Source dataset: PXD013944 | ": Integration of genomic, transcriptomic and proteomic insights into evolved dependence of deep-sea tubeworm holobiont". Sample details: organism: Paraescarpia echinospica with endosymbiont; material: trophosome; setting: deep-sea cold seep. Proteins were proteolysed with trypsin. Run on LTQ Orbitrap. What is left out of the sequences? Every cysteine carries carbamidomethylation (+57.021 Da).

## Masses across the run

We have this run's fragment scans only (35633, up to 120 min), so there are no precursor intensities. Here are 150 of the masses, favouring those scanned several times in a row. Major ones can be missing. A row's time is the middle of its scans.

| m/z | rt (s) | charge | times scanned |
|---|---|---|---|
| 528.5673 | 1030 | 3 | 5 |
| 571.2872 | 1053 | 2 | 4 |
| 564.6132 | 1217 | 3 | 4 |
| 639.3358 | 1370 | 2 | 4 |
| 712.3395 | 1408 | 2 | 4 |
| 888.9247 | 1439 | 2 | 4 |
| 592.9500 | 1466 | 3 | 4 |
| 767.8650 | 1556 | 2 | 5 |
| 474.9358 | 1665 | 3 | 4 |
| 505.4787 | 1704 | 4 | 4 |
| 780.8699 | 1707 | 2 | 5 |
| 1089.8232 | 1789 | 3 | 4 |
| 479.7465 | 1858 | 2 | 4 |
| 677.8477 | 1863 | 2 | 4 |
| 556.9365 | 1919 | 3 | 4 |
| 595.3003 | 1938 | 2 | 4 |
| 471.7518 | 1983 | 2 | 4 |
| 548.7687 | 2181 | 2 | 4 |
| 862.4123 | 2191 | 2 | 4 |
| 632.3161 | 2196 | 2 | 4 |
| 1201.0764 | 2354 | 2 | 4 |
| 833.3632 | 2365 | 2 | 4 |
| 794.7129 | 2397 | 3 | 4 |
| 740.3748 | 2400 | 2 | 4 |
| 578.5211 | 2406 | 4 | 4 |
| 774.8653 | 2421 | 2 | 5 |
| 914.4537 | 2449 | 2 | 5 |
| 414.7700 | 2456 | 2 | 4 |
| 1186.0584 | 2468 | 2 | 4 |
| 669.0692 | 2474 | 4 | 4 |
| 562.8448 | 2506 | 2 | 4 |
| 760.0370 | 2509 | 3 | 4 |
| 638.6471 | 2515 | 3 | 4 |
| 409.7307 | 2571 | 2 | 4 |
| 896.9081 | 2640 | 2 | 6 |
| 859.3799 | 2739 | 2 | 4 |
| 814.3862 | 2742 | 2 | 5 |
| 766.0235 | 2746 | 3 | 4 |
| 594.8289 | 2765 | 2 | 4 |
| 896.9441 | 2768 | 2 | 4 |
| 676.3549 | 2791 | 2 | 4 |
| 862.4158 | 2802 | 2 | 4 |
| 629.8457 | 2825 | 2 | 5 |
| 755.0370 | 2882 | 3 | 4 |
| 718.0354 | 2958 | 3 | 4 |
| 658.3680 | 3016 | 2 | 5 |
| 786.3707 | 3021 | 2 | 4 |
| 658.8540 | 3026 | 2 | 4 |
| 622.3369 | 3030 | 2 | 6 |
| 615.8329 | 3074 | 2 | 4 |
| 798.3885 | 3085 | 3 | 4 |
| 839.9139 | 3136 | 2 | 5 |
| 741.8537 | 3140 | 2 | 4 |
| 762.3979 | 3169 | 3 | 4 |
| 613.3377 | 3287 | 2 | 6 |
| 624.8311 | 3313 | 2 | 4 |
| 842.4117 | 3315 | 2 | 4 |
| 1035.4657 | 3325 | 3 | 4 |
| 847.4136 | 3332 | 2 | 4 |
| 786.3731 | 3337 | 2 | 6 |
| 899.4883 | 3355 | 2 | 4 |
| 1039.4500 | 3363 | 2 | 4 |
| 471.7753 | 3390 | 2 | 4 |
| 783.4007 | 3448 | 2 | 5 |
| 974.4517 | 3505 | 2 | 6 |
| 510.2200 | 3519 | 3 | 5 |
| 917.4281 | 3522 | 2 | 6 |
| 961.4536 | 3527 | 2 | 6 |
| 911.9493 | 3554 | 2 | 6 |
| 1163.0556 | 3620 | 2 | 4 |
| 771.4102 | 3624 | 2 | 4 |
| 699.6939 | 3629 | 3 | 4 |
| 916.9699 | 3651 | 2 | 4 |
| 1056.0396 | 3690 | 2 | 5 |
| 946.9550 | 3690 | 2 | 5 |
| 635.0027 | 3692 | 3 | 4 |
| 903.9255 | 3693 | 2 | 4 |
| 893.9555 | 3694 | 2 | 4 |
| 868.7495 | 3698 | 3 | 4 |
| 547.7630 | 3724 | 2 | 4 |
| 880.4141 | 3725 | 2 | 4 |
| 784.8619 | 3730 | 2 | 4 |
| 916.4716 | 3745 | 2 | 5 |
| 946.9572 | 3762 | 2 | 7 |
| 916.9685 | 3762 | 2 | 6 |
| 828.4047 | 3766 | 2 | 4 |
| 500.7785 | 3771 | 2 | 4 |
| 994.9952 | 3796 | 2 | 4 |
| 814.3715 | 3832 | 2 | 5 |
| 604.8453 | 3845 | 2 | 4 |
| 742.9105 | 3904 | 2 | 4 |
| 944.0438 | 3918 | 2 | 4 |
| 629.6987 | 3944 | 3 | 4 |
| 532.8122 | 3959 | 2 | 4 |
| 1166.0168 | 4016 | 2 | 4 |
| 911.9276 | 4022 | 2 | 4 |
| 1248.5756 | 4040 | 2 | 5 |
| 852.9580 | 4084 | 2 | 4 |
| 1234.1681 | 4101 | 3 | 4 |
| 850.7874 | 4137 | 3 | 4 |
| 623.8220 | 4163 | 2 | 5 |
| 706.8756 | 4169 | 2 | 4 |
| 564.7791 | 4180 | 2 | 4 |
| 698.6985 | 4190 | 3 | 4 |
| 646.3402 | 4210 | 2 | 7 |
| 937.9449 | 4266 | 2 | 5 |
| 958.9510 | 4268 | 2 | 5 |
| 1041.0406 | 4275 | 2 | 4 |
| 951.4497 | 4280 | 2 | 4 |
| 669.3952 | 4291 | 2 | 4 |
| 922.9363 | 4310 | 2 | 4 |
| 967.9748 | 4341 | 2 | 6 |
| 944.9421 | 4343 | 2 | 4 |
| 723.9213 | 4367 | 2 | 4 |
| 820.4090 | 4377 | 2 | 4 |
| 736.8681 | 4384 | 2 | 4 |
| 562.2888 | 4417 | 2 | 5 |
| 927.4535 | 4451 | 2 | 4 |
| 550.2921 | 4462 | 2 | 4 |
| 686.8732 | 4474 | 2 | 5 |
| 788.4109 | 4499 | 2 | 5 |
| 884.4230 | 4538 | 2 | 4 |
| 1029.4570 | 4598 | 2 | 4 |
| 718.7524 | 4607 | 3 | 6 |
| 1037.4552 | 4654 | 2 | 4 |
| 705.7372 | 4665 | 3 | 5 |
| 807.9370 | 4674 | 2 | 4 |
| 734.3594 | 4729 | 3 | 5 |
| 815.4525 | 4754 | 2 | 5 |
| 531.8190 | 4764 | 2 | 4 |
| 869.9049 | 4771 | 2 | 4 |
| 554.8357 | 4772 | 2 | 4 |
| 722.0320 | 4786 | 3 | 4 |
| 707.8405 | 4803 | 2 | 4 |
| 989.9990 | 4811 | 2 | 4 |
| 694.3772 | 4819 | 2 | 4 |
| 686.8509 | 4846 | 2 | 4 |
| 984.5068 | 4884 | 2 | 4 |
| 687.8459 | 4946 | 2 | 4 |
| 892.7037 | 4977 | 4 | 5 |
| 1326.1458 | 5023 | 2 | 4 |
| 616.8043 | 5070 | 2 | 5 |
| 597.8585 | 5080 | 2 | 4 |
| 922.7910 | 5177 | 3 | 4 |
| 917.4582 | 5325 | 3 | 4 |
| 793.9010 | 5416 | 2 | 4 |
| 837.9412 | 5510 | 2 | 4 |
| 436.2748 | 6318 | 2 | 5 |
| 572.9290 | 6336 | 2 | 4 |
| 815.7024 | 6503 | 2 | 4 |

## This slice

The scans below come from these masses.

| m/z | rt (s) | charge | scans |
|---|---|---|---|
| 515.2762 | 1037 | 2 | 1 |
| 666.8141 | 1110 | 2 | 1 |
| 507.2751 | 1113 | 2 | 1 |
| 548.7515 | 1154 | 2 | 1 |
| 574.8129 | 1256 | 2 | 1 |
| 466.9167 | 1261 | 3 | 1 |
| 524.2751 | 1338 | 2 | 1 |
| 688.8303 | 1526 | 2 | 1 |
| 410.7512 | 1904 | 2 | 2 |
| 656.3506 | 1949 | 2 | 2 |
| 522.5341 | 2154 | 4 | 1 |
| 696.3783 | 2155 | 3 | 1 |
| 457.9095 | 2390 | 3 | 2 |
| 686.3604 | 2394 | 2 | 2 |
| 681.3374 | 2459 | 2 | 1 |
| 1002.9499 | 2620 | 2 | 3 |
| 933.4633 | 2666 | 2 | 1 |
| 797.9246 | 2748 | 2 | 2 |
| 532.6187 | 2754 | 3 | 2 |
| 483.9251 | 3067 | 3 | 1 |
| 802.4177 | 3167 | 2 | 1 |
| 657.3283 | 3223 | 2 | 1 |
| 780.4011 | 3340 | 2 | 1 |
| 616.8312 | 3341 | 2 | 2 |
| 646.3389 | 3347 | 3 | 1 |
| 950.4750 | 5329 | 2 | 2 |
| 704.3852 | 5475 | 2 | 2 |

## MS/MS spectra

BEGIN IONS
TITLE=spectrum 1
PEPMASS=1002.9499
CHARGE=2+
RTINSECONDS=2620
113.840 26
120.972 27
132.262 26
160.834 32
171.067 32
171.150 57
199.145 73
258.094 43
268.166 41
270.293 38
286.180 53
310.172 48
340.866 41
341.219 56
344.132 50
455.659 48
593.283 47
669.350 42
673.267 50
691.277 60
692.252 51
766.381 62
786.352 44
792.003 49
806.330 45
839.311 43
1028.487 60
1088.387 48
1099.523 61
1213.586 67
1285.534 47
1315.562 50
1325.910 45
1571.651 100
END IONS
Shortlist:
1) VVSM(ox)PCTNAFDAQDAAYK isolated at M+1 (fairly high)
Marked peaks:
  310.172 y2
  766.381 y7
  1028.487 y9
  1099.523 y10
  1571.651 y14
  786.352 y14^2+
  199.145 b2
  286.180 b3
  268.166 b3-H2O
  171.150 a2

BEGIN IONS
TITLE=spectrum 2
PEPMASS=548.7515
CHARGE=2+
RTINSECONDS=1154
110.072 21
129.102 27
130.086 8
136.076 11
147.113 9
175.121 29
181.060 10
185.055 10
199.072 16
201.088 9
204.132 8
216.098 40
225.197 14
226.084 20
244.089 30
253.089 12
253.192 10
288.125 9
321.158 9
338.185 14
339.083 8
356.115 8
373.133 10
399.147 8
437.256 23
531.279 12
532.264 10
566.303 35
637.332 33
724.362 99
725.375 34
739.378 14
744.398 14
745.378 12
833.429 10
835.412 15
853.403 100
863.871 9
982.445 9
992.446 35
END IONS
Shortlist:
1) NEESAEVYR (high)
Marked peaks:
  175.121 y1
  338.185 y2
  437.256 y3
  566.303 y4
  637.332 y5
  724.362 y6
  853.403 y7
  982.445 y8
  244.089 b2
  373.133 b3
  321.158 y2-NH3
  226.084 b2-H2O
  356.115 b3-NH3
  216.098 a2
  201.088 int AE
  136.076 imm. Y

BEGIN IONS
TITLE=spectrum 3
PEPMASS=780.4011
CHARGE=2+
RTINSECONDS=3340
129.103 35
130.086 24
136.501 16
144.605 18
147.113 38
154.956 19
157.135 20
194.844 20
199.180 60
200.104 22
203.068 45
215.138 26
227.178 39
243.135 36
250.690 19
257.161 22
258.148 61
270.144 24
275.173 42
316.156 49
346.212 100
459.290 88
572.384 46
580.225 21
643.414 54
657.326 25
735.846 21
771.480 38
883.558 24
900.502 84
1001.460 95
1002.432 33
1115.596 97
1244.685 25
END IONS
Shortlist:
1) SDLESQEQALLAQK (high)
Marked peaks:
  147.113 y1
  275.173 y2
  346.212 y3
  459.290 y4
  572.384 y5
  643.414 y6
  771.480 y7
  900.502 y8
  1115.596 y10
  203.068 b2
  316.156 b3
  129.103 y1-H2O
  130.086 y1-NH3
  257.161 y2-H2O
  258.148 y2-NH3
  199.180 int LL-CO
  200.104 int QA
  227.178 int LL
  243.135 int LE

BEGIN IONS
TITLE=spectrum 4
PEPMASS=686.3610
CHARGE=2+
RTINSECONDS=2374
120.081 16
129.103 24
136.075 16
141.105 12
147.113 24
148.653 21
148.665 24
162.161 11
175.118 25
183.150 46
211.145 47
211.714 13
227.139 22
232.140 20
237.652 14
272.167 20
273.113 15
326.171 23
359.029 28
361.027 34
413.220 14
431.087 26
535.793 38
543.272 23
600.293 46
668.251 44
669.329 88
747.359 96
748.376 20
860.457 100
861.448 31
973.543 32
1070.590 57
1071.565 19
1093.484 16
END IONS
Shortlist:
1) VSDPIIFGHCVK (high)
Marked peaks:
  147.113 y1
  543.272 y4
  600.293 y5
  747.359 y6
  860.457 y7
  973.543 y8
  1070.590 y9
  535.793 y9^2+
  129.103 y1-H2O
  326.171 int DPI
  120.081 imm. F

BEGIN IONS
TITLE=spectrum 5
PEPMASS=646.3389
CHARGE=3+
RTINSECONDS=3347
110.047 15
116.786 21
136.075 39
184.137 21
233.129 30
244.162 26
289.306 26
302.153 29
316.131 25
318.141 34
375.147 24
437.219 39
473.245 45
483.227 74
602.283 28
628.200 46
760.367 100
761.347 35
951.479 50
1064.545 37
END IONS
Shortlist:
1) IAQHDTWVLITGEPGSGR (fairly high)
Marked peaks:
  473.245 y5
  602.283 y6
  760.367 y8
  437.219 y9^2+
  951.479 b8
  1064.545 b9

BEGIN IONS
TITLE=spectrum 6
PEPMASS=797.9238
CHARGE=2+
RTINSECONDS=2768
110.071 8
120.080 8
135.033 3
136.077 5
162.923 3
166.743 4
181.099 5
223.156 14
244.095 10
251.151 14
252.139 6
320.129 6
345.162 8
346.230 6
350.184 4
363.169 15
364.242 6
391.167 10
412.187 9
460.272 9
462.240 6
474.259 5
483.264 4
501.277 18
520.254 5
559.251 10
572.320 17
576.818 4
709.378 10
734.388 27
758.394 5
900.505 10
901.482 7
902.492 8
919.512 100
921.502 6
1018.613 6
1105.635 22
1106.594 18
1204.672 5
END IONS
Shortlist:
1) ADGFVSVPIHAPATGR (fairly high)
Marked peaks:
  501.277 y5
  572.320 y6
  709.378 y7
  919.512 y9
  1105.635 y11
  1204.672 y12
  244.095 b3
  391.167 b4
  483.264 y5-H2O
  902.492 y9-NH3
  559.251 b6-H2O
  363.169 a4
  223.156 int IH-CO
  251.151 int IH
  320.129 int DGF
  110.071 imm. H
  120.080 imm. F

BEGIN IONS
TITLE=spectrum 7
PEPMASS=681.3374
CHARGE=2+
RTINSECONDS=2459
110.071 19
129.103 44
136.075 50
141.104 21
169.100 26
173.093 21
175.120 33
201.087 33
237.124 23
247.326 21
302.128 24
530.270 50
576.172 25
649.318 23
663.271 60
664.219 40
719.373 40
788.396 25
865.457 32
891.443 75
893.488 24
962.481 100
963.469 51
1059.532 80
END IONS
Shortlist:
1) AETPAGDMSLNVR isolated at M+1 (high)
Marked peaks:
  175.120 y1
  891.443 y8
  962.481 y9
  1059.532 y10
  530.270 y10^2+
  201.087 b2
  173.093 a2
  141.104 int PA-CO
  169.100 int PA

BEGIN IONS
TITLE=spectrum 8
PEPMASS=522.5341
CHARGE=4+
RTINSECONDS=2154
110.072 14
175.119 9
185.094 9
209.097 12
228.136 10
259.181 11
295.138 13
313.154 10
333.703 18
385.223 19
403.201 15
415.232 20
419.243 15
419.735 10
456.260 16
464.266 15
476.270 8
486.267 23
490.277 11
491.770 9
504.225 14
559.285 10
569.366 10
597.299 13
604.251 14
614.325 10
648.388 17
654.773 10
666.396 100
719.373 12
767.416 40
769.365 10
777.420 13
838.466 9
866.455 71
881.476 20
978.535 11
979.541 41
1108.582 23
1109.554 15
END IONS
Shortlist:
1) VQVHPTGFIEPSQPLAHTK isolated at M+1 (high)
Marked peaks:
  385.223 y3
  456.260 y4
  666.396 y6
  333.703 y6^2+
  881.476 y8
  978.535 y9
  228.136 b2
  464.266 b4
  719.373 b7
  866.455 b8
  979.541 b9
  490.277 b9^2+
  1108.582 b10
  648.388 y6-H2O
  777.420 y7-NH3
  838.466 a8
  185.094 int PS
  313.154 int PSQ
  403.201 int PTGF
  419.243 int PLAH
  110.072 imm. H

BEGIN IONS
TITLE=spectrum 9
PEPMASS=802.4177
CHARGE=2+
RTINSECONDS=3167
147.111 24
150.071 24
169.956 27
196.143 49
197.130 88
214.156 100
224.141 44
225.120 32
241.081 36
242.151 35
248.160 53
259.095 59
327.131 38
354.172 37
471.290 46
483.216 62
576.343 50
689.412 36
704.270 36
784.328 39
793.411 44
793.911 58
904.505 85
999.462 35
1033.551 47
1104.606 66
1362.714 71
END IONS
Shortlist:
1) QLEEAESQISQLTK (high)
Marked peaks:
  147.111 y1
  248.160 y2
  576.343 y5
  689.412 y6
  904.505 y8
  1033.551 y9
  1104.606 y10
  242.151 b2
  471.290 y4-H2O
  224.141 b2-H2O
  225.120 b2-NH3
  354.172 b3-NH3
  483.216 b4-NH3
  214.156 a2
  793.411 precursor-H2O^2+
  793.911 precursor-NH3^2+

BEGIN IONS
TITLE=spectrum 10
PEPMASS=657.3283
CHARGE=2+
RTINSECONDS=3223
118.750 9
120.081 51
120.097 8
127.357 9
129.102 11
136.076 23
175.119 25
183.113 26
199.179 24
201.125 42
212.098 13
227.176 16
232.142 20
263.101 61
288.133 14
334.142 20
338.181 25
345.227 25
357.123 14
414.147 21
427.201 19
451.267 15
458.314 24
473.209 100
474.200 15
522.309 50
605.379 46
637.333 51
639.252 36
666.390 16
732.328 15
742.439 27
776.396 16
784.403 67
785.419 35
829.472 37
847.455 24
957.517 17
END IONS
Shortlist:
1) (pyro)-QNMGASHFIIGR (high)
Marked peaks:
  175.119 y1
  232.142 y2
  345.227 y3
  458.314 y4
  605.379 y5
  742.439 y6
  829.472 y7
  957.517 y9
  357.123 b3
  414.147 b4
  120.081 imm. F

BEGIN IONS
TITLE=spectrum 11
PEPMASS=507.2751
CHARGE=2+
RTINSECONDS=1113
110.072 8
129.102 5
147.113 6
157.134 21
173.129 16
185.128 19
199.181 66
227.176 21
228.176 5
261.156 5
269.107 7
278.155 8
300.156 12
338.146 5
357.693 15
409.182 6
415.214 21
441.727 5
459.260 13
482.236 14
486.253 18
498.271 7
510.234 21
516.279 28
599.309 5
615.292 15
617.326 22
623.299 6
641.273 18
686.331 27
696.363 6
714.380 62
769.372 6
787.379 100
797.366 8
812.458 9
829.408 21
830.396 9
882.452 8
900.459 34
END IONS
Shortlist:
1) ILTAEAHMK (high)
Marked peaks:
  147.113 y1
  278.155 y2
  415.214 y3
  486.253 y4
  615.292 y5
  686.331 y6
  787.379 y7
  900.459 y8
  227.176 b2
  129.102 y1-H2O
  769.372 y7-H2O
  882.452 y8-H2O
  441.727 y8-H2O^2+
  199.181 a2
  498.271 precursor-H2O^2+
  269.107 int HM
  338.146 int EAH
  409.182 int AEAH
  110.072 imm. H
Further peaks fit a co-eluting peptide: LADPTGPTGGK (2+), giving b2 185.128, y3 261.156, b3 300.156, y5 459.260, y6 516.279, y7 617.326, y8 714.380, y9 829.408

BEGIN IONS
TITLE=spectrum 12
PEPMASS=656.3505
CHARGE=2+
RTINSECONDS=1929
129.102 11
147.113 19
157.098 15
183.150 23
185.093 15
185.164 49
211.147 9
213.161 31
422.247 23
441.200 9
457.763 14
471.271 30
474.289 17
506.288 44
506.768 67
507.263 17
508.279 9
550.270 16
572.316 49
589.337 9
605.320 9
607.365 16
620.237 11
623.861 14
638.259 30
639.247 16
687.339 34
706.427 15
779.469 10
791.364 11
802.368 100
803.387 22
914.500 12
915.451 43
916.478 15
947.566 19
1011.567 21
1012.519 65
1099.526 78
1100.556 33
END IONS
Shortlist:
1) VISPIDDTPAQR (high)
Marked peaks:
  471.271 y4
  572.316 y5
  687.339 y6
  802.368 y7
  915.451 y8
  1012.519 y9
  1099.526 y10
  550.270 y10^2+
  213.161 b2
  185.164 a2
  157.098 int SP-CO
  185.093 int SP
  441.200 int PIDD

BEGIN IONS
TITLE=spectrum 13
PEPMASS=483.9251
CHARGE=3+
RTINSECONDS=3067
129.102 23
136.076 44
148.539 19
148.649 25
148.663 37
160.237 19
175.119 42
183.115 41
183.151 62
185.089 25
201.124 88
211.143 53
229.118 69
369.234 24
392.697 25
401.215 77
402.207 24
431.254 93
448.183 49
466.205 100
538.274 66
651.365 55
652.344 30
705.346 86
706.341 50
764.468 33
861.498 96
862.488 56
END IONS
Shortlist:
1) EVVEMPLLHPER isolated at M+1 (high)
Marked peaks:
  175.119 y1
  401.215 y3
  538.274 y4
  651.365 y5
  861.498 y7
  431.254 y7^2+
  229.118 b2
  201.124 a2
  183.151 int PL-CO
  211.143 int PL

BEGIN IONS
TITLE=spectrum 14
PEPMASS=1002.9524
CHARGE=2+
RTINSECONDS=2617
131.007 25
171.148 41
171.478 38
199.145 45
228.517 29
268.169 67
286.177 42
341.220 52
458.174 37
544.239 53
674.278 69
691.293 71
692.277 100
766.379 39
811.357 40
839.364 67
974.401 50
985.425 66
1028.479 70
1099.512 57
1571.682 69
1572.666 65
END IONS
Shortlist:
1) VVSM(ox)PCTNAFDAQDAAYK isolated at M+1 (fairly high)
Marked peaks:
  766.379 y7
  1028.479 y9
  1099.512 y10
  1571.682 y14
  199.145 b2
  286.177 b3
  268.169 b3-H2O
  171.148 a2
  691.293 int PCTNAF

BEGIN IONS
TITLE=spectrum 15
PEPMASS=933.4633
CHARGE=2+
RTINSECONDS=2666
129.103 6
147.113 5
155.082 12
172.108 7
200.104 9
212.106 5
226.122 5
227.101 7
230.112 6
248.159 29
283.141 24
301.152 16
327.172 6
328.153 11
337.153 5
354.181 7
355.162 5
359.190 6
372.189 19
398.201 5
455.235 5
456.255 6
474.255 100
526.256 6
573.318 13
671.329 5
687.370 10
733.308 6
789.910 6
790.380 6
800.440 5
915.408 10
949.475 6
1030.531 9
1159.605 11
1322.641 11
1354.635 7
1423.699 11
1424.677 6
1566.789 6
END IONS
Shortlist:
1) ATQAATYEETLNVPETK (high)
Marked peaks:
  147.113 y1
  248.159 y2
  474.255 y4
  573.318 y5
  687.370 y6
  800.440 y7
  1030.531 y9
  1159.605 y10
  1322.641 y11
  1423.699 y12
  301.152 b3
  372.189 b4
  129.103 y1-H2O
  359.190 y3-H2O
  155.082 b2-H2O
  283.141 b3-H2O
  354.181 b4-H2O
  355.162 b4-NH3
  526.256 b6-H2O
  172.108 int QA-CO
  200.104 int QA
  227.101 int PE
  230.112 int TQ

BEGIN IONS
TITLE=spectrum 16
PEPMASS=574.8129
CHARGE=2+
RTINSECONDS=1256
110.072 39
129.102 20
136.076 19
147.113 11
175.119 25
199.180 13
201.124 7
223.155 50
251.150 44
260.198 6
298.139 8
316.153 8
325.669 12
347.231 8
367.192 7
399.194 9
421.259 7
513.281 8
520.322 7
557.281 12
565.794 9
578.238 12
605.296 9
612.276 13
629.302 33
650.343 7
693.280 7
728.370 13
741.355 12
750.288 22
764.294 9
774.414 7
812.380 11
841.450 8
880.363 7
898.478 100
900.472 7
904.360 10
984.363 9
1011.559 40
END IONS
Shortlist:
1) HLGLVPNNER (high)
Marked peaks:
  175.119 y1
  629.302 y5
  728.370 y6
  841.450 y7
  898.478 y8
  1011.559 y9
  251.150 b2
  421.259 b4
  520.322 b5
  612.276 y5-NH3
  223.155 a2
  110.072 imm. H

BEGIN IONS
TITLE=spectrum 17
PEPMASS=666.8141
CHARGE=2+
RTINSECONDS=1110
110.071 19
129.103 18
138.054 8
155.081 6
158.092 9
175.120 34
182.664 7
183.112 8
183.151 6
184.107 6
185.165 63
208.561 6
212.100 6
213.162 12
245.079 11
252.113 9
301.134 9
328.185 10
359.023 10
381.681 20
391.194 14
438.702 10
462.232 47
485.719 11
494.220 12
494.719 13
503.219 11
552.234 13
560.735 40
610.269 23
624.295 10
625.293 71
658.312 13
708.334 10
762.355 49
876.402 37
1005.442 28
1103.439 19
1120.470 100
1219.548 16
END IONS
Shortlist:
1) LVDENHYASER (high)
Marked peaks:
  175.120 y1
  391.194 y3
  462.232 y4
  625.293 y5
  762.355 y6
  381.681 y6^2+
  876.402 y7
  438.702 y7^2+
  1005.442 y8
  503.219 y8^2+
  1120.470 y9
  560.735 y9^2+
  1219.548 y10
  610.269 y10^2+
  213.162 b2
  328.185 b3
  708.334 b6
  158.092 y1-NH3
  494.220 y8-H2O^2+
  1103.439 y9-NH3
  185.165 a2
  245.079 int DE
  110.071 imm. H
  494.719 y8-H2O^2+ 13C

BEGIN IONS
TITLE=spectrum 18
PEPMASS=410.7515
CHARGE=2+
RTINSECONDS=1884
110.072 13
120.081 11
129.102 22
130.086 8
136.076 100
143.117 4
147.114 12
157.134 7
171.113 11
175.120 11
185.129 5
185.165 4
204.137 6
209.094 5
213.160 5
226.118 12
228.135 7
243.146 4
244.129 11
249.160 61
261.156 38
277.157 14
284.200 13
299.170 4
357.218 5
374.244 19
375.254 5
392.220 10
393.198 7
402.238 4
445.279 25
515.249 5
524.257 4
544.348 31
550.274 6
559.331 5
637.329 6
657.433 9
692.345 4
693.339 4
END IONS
Shortlist:
1) YLVALNK (high)
Marked peaks:
  147.114 y1
  261.156 y2
  374.244 y3
  445.279 y4
  544.348 y5
  657.433 y6
  277.157 b2
  129.102 y1-H2O
  130.086 y1-NH3
  243.146 y2-H2O
  244.129 y2-NH3
  357.218 y3-NH3
  249.160 a2
  402.238 precursor-NH3^2+
  143.117 int VA-CO
  157.134 int AL-CO
  171.113 int VA
  185.129 int AL
  185.165 int LV-CO
  213.160 int LV
  228.135 int LN
  284.200 int LVA
  136.076 imm. Y

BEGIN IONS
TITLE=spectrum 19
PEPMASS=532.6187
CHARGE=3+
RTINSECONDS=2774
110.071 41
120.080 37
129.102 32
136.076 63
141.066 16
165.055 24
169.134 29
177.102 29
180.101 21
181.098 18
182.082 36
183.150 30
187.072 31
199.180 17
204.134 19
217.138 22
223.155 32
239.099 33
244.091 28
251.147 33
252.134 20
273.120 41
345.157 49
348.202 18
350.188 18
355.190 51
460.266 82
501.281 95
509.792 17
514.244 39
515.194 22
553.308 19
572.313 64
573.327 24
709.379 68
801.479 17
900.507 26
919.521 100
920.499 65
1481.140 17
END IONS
Shortlist:
1) ADGFVSVPIHAPATGR isolated at M+1 (high)
Marked peaks:
  501.281 y5
  251.147 y5^2+
  572.313 y6
  709.379 y7
  355.190 y7^2+
  919.521 y9
  460.266 y9^2+
  509.792 y10^2+
  553.308 y11^2+
  187.072 b2
  244.091 b3
  348.202 int PIH
  110.071 imm. H
  120.080 imm. F

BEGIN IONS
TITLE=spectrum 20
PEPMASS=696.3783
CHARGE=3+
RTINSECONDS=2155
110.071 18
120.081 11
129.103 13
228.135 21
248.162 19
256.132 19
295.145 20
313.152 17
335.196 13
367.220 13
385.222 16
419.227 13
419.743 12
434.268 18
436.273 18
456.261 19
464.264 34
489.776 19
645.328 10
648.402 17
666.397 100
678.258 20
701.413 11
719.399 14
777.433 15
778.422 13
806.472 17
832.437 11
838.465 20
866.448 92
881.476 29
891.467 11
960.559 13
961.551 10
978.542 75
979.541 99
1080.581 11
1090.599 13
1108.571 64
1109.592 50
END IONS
Shortlist:
1) VQVHPTGFIEPSQPLAHTK isolated at M+1 (high)
Marked peaks:
  248.162 y2
  385.222 y3
  456.261 y4
  666.397 y6
  978.542 y9
  489.776 y9^2+
  228.135 b2
  464.264 b4
  866.448 b8
  979.541 b9
  1108.571 b10
  129.103 y1-H2O
  777.433 y7-NH3
  838.465 a8
  256.132 int PTG
  313.152 int PSQ
  645.328 int PTGFIE
  110.071 imm. H
  120.081 imm. F

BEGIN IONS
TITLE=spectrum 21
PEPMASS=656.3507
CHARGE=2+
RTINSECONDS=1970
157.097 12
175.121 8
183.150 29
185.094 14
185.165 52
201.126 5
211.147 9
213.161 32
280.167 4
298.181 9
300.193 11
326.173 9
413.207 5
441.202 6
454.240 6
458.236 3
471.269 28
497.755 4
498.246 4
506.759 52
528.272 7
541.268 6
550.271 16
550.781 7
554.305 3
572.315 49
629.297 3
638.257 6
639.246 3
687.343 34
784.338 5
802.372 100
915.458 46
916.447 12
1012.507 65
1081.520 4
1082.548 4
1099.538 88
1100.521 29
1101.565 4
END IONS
The same precursor as scan 12. Shared peaks include that scan's y4, y5, y6, y7, y8, y9, y10 and y10^2+.
Shortlist:
1) VISPIDDTPAQR (high)
Marked peaks:
  175.121 y1
  471.269 y4
  572.315 y5
  687.343 y6
  802.372 y7
  915.458 y8
  458.236 y8^2+
  1012.507 y9
  506.759 y9^2+
  1099.538 y10
  550.271 y10^2+
  213.161 b2
  300.193 b3
  454.240 y4-NH3
  554.305 y5-H2O
  497.755 y9-H2O^2+
  498.246 y9-NH3^2+
  1081.520 y10-H2O
  541.268 y10-H2O^2+
  185.165 a2
  157.097 int SP-CO
  185.094 int SP
  201.126 int IS
  326.173 int PID
  413.207 int SPID
  441.202 int PIDD

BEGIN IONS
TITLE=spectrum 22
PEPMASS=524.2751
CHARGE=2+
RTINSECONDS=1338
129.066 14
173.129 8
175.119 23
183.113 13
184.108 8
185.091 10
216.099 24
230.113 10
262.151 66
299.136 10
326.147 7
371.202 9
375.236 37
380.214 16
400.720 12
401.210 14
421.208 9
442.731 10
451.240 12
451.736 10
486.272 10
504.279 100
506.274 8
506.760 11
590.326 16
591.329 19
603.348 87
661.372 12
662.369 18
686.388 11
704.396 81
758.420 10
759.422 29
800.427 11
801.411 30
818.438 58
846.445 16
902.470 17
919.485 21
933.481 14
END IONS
Shortlist:
1) GATNTVESLR (high)
Marked peaks:
  175.119 y1
  375.236 y3
  504.279 y4
  603.348 y5
  704.396 y6
  818.438 y7
  919.485 y8
  129.066 b2
  230.113 b3
  486.272 y4-H2O
  686.388 y6-H2O
  800.427 y7-H2O
  801.411 y7-NH3
  400.720 y7-H2O^2+
  401.210 y7-NH3^2+
  451.240 y8-H2O^2+
  451.736 y8-NH3^2+
  326.147 b4-H2O
  216.099 int TN

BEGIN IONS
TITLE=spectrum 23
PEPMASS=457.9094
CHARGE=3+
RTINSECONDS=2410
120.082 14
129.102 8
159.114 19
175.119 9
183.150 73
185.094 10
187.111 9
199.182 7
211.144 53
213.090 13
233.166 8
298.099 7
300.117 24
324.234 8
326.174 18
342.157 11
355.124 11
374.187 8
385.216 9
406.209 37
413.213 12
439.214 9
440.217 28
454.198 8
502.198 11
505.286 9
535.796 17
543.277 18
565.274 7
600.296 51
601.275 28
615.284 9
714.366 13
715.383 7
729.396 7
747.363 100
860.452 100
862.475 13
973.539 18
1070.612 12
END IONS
Same neutral mass as scan 4, in a different charge state. The peaks in common include that scan's y4, y5, y6, y7, y8 and y9^2+.
Shortlist:
1) VSDPIIFGHCVK (high)
Marked peaks:
  406.209 y3
  543.277 y4
  600.296 y5
  747.363 y6
  374.187 y6^2+
  860.452 y7
  973.539 y8
  535.796 y9^2+
  187.111 b2
  129.102 y1-H2O
  159.114 a2
  183.150 int PI-CO
  185.094 int DP-CO
  211.144 int PI
  213.090 int DP
  298.099 int HC
  326.174 int DPI
  342.157 int FGH
  355.124 int GHC
  120.082 imm. F

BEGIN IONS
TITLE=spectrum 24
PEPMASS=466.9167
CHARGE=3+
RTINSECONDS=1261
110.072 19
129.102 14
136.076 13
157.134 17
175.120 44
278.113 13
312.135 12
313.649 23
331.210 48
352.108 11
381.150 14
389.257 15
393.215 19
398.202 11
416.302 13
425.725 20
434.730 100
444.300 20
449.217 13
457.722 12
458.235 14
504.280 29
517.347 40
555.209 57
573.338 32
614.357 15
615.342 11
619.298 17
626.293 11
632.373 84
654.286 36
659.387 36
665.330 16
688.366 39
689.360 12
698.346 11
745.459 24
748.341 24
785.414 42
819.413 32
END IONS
Shortlist:
1) SSHQDVLDTIRK (high)
Marked peaks:
  416.302 y3
  517.347 y4
  632.373 y5
  745.459 y6
  312.135 b3
  278.113 b5^2+
  654.286 b6
  129.102 y1-H2O
  614.357 y5-H2O
  615.342 y5-NH3
  626.293 a6
  381.150 int HQD
  110.072 imm. H

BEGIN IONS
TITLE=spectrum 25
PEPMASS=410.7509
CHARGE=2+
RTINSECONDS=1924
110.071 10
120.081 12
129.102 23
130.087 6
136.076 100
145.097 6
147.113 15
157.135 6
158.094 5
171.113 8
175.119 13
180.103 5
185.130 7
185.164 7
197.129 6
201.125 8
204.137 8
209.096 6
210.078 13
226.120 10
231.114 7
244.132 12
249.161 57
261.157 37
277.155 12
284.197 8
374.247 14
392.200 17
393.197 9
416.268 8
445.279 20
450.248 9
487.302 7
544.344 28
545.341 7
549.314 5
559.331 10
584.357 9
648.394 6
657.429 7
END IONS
Same precursor as scan 18. Recurring here: that scan's b2, y1, y2, y3, y4, y5 and y6.
Shortlist:
1) YLVALNK (high)
Marked peaks:
  147.113 y1
  261.157 y2
  374.247 y3
  445.279 y4
  544.344 y5
  657.429 y6
  277.155 b2
  129.102 y1-H2O
  130.087 y1-NH3
  244.132 y2-NH3
  249.161 a2
  157.135 int AL-CO
  171.113 int VA
  185.130 int AL
  284.197 int LVA
  136.076 imm. Y

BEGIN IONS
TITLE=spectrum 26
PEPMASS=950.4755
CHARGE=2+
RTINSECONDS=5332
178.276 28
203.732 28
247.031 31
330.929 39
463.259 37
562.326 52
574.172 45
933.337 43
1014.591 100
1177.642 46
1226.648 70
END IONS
Shortlist:
1) DYNTDLYPILEVGTSAK isolated at M+1 (fairly high)
Marked peaks:
  463.259 y5
  562.326 y6
  1014.591 y10
  1177.642 y11

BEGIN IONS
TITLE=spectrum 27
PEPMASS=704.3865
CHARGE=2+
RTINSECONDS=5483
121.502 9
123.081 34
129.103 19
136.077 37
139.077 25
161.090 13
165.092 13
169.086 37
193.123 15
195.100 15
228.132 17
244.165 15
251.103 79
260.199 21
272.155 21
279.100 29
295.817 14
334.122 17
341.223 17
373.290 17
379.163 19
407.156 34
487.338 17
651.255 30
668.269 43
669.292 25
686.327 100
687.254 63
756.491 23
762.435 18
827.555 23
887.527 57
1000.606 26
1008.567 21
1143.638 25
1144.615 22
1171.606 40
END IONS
Shortlist:
1) DYQLSEALNLLK isolated at M+1 (medium)
Marked peaks:
  260.199 y2
  887.527 y8
  1000.606 y9
  279.100 b2
  407.156 b3
  129.103 y1-H2O
  251.103 a2
  379.163 a3
  341.223 int LNL
  136.077 imm. Y

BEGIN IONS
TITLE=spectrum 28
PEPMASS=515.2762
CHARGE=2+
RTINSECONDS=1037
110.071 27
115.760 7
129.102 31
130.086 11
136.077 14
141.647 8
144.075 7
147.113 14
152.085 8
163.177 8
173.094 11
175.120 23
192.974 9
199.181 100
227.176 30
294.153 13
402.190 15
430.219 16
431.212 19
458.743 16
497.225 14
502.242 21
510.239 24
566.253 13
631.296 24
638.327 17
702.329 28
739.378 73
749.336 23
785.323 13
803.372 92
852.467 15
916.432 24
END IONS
Against scan 11, the neutral mass is about 16.00 Da heavier. Shared peaks include scan 11's b2 and y1. Shifted by that mass: scan 11's y2 to 294.153, y3 to 431.212, y4 to 502.242, y5 to 631.296, y6 to 702.329.
Shortlist:
1) ILTAEAHM(ox)K (high)
Marked peaks:
  147.113 y1
  294.153 y2
  431.212 y3
  502.242 y4
  631.296 y5
  702.329 y6
  803.372 y7
  402.190 y7^2+
  227.176 b2
  129.102 y1-H2O
  130.086 y1-NH3
  638.327 y6-CH4SO
  739.378 y7-CH4SO
  199.181 a2
  173.094 int TA
  110.071 imm. H

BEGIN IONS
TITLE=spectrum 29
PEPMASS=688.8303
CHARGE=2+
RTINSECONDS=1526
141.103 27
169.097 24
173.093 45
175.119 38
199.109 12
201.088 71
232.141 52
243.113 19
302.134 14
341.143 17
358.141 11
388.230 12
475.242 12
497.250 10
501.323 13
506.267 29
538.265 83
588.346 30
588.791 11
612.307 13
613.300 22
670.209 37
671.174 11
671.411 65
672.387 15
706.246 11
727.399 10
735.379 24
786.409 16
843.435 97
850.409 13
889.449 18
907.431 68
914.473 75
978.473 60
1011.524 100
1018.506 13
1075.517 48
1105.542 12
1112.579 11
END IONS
Shortlist:
1) AETPAGDM(ox)SLNVR (high)
Marked peaks:
  175.119 y1
  388.230 y3
  501.323 y4
  588.346 y5
  735.379 y6
  850.409 y7
  907.431 y8
  978.473 y9
  1075.517 y10
  538.265 y10^2+
  588.791 y11^2+
  201.088 b2
  302.134 b3
  786.409 y7-CH4SO
  843.435 y8-CH4SO
  914.473 y9-CH4SO
  1011.524 y10-CH4SO
  506.267 y10-CH4SO^2+
  173.093 a2
  141.103 int PA-CO
  169.097 int PA
  199.109 int TP
  341.143 int PAGD

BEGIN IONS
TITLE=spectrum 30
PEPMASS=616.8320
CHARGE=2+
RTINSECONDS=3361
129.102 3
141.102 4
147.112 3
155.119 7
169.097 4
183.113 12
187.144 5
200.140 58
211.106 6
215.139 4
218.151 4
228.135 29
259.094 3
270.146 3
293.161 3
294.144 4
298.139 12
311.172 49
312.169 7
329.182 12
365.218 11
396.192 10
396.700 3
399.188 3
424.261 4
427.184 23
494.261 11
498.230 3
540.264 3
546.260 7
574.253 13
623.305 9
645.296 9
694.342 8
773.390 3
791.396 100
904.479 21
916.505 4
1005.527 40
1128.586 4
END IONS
Shortlist:
1) NLTLPAEEFAK (high)
Marked peaks:
  147.112 y1
  218.151 y2
  365.218 y3
  494.261 y4
  623.305 y5
  694.342 y6
  791.396 y7
  904.479 y8
  1005.527 y9
  228.135 b2
  329.182 b3
  129.102 y1-H2O
  773.390 y7-H2O
  211.106 b2-NH3
  311.172 b3-H2O
  200.140 a2
  141.102 int PA-CO
  169.097 int PA
  187.144 int LT-CO
  215.139 int LT
  259.094 int EE
  298.139 int PAE
  427.184 int PAEE
  574.253 int PAEEF

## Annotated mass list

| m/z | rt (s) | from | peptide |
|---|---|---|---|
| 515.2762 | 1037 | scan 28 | ILTAEAHM(ox)K |
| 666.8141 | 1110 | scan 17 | LVDENHYASER |
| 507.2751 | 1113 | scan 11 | ILTAEAHMK |
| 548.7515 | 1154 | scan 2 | NEESAEVYR |
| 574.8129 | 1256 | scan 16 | HLGLVPNNER |
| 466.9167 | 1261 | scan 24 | SSHQDVLDTIRK |
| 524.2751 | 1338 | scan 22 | GATNTVESLR |
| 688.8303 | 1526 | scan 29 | AETPAGDM(ox)SLNVR |
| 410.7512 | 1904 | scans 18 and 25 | YLVALNK |
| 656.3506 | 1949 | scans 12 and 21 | VISPIDDTPAQR |
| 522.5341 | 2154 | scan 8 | VQVHPTGFIEPSQPLAHTK isolated at M+1 |
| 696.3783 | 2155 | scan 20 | VQVHPTGFIEPSQPLAHTK isolated at M+1 |
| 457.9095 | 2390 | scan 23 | VSDPIIFGHCVK |
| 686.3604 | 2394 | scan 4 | VSDPIIFGHCVK |
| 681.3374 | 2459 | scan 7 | AETPAGDMSLNVR isolated at M+1 |
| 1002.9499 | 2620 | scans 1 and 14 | VVSM(ox)PCTNAFDAQDAAYK isolated at M+1 |
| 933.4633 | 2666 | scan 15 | ATQAATYEETLNVPETK |
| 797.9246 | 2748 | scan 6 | ADGFVSVPIHAPATGR |
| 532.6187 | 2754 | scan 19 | ADGFVSVPIHAPATGR isolated at M+1 |
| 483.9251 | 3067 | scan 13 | EVVEMPLLHPER isolated at M+1 |
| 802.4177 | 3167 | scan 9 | QLEEAESQISQLTK |
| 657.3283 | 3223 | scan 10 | (pyro)-QNMGASHFIIGR |
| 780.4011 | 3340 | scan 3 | SDLESQEQALLAQK |
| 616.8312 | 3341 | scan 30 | NLTLPAEEFAK |
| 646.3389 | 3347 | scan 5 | IAQHDTWVLITGEPGSGR |
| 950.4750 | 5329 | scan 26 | DYNTDLYPILEVGTSAK isolated at M+1 |
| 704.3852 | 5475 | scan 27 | DYQLSEALNLLK isolated at M+1 (uncertain) |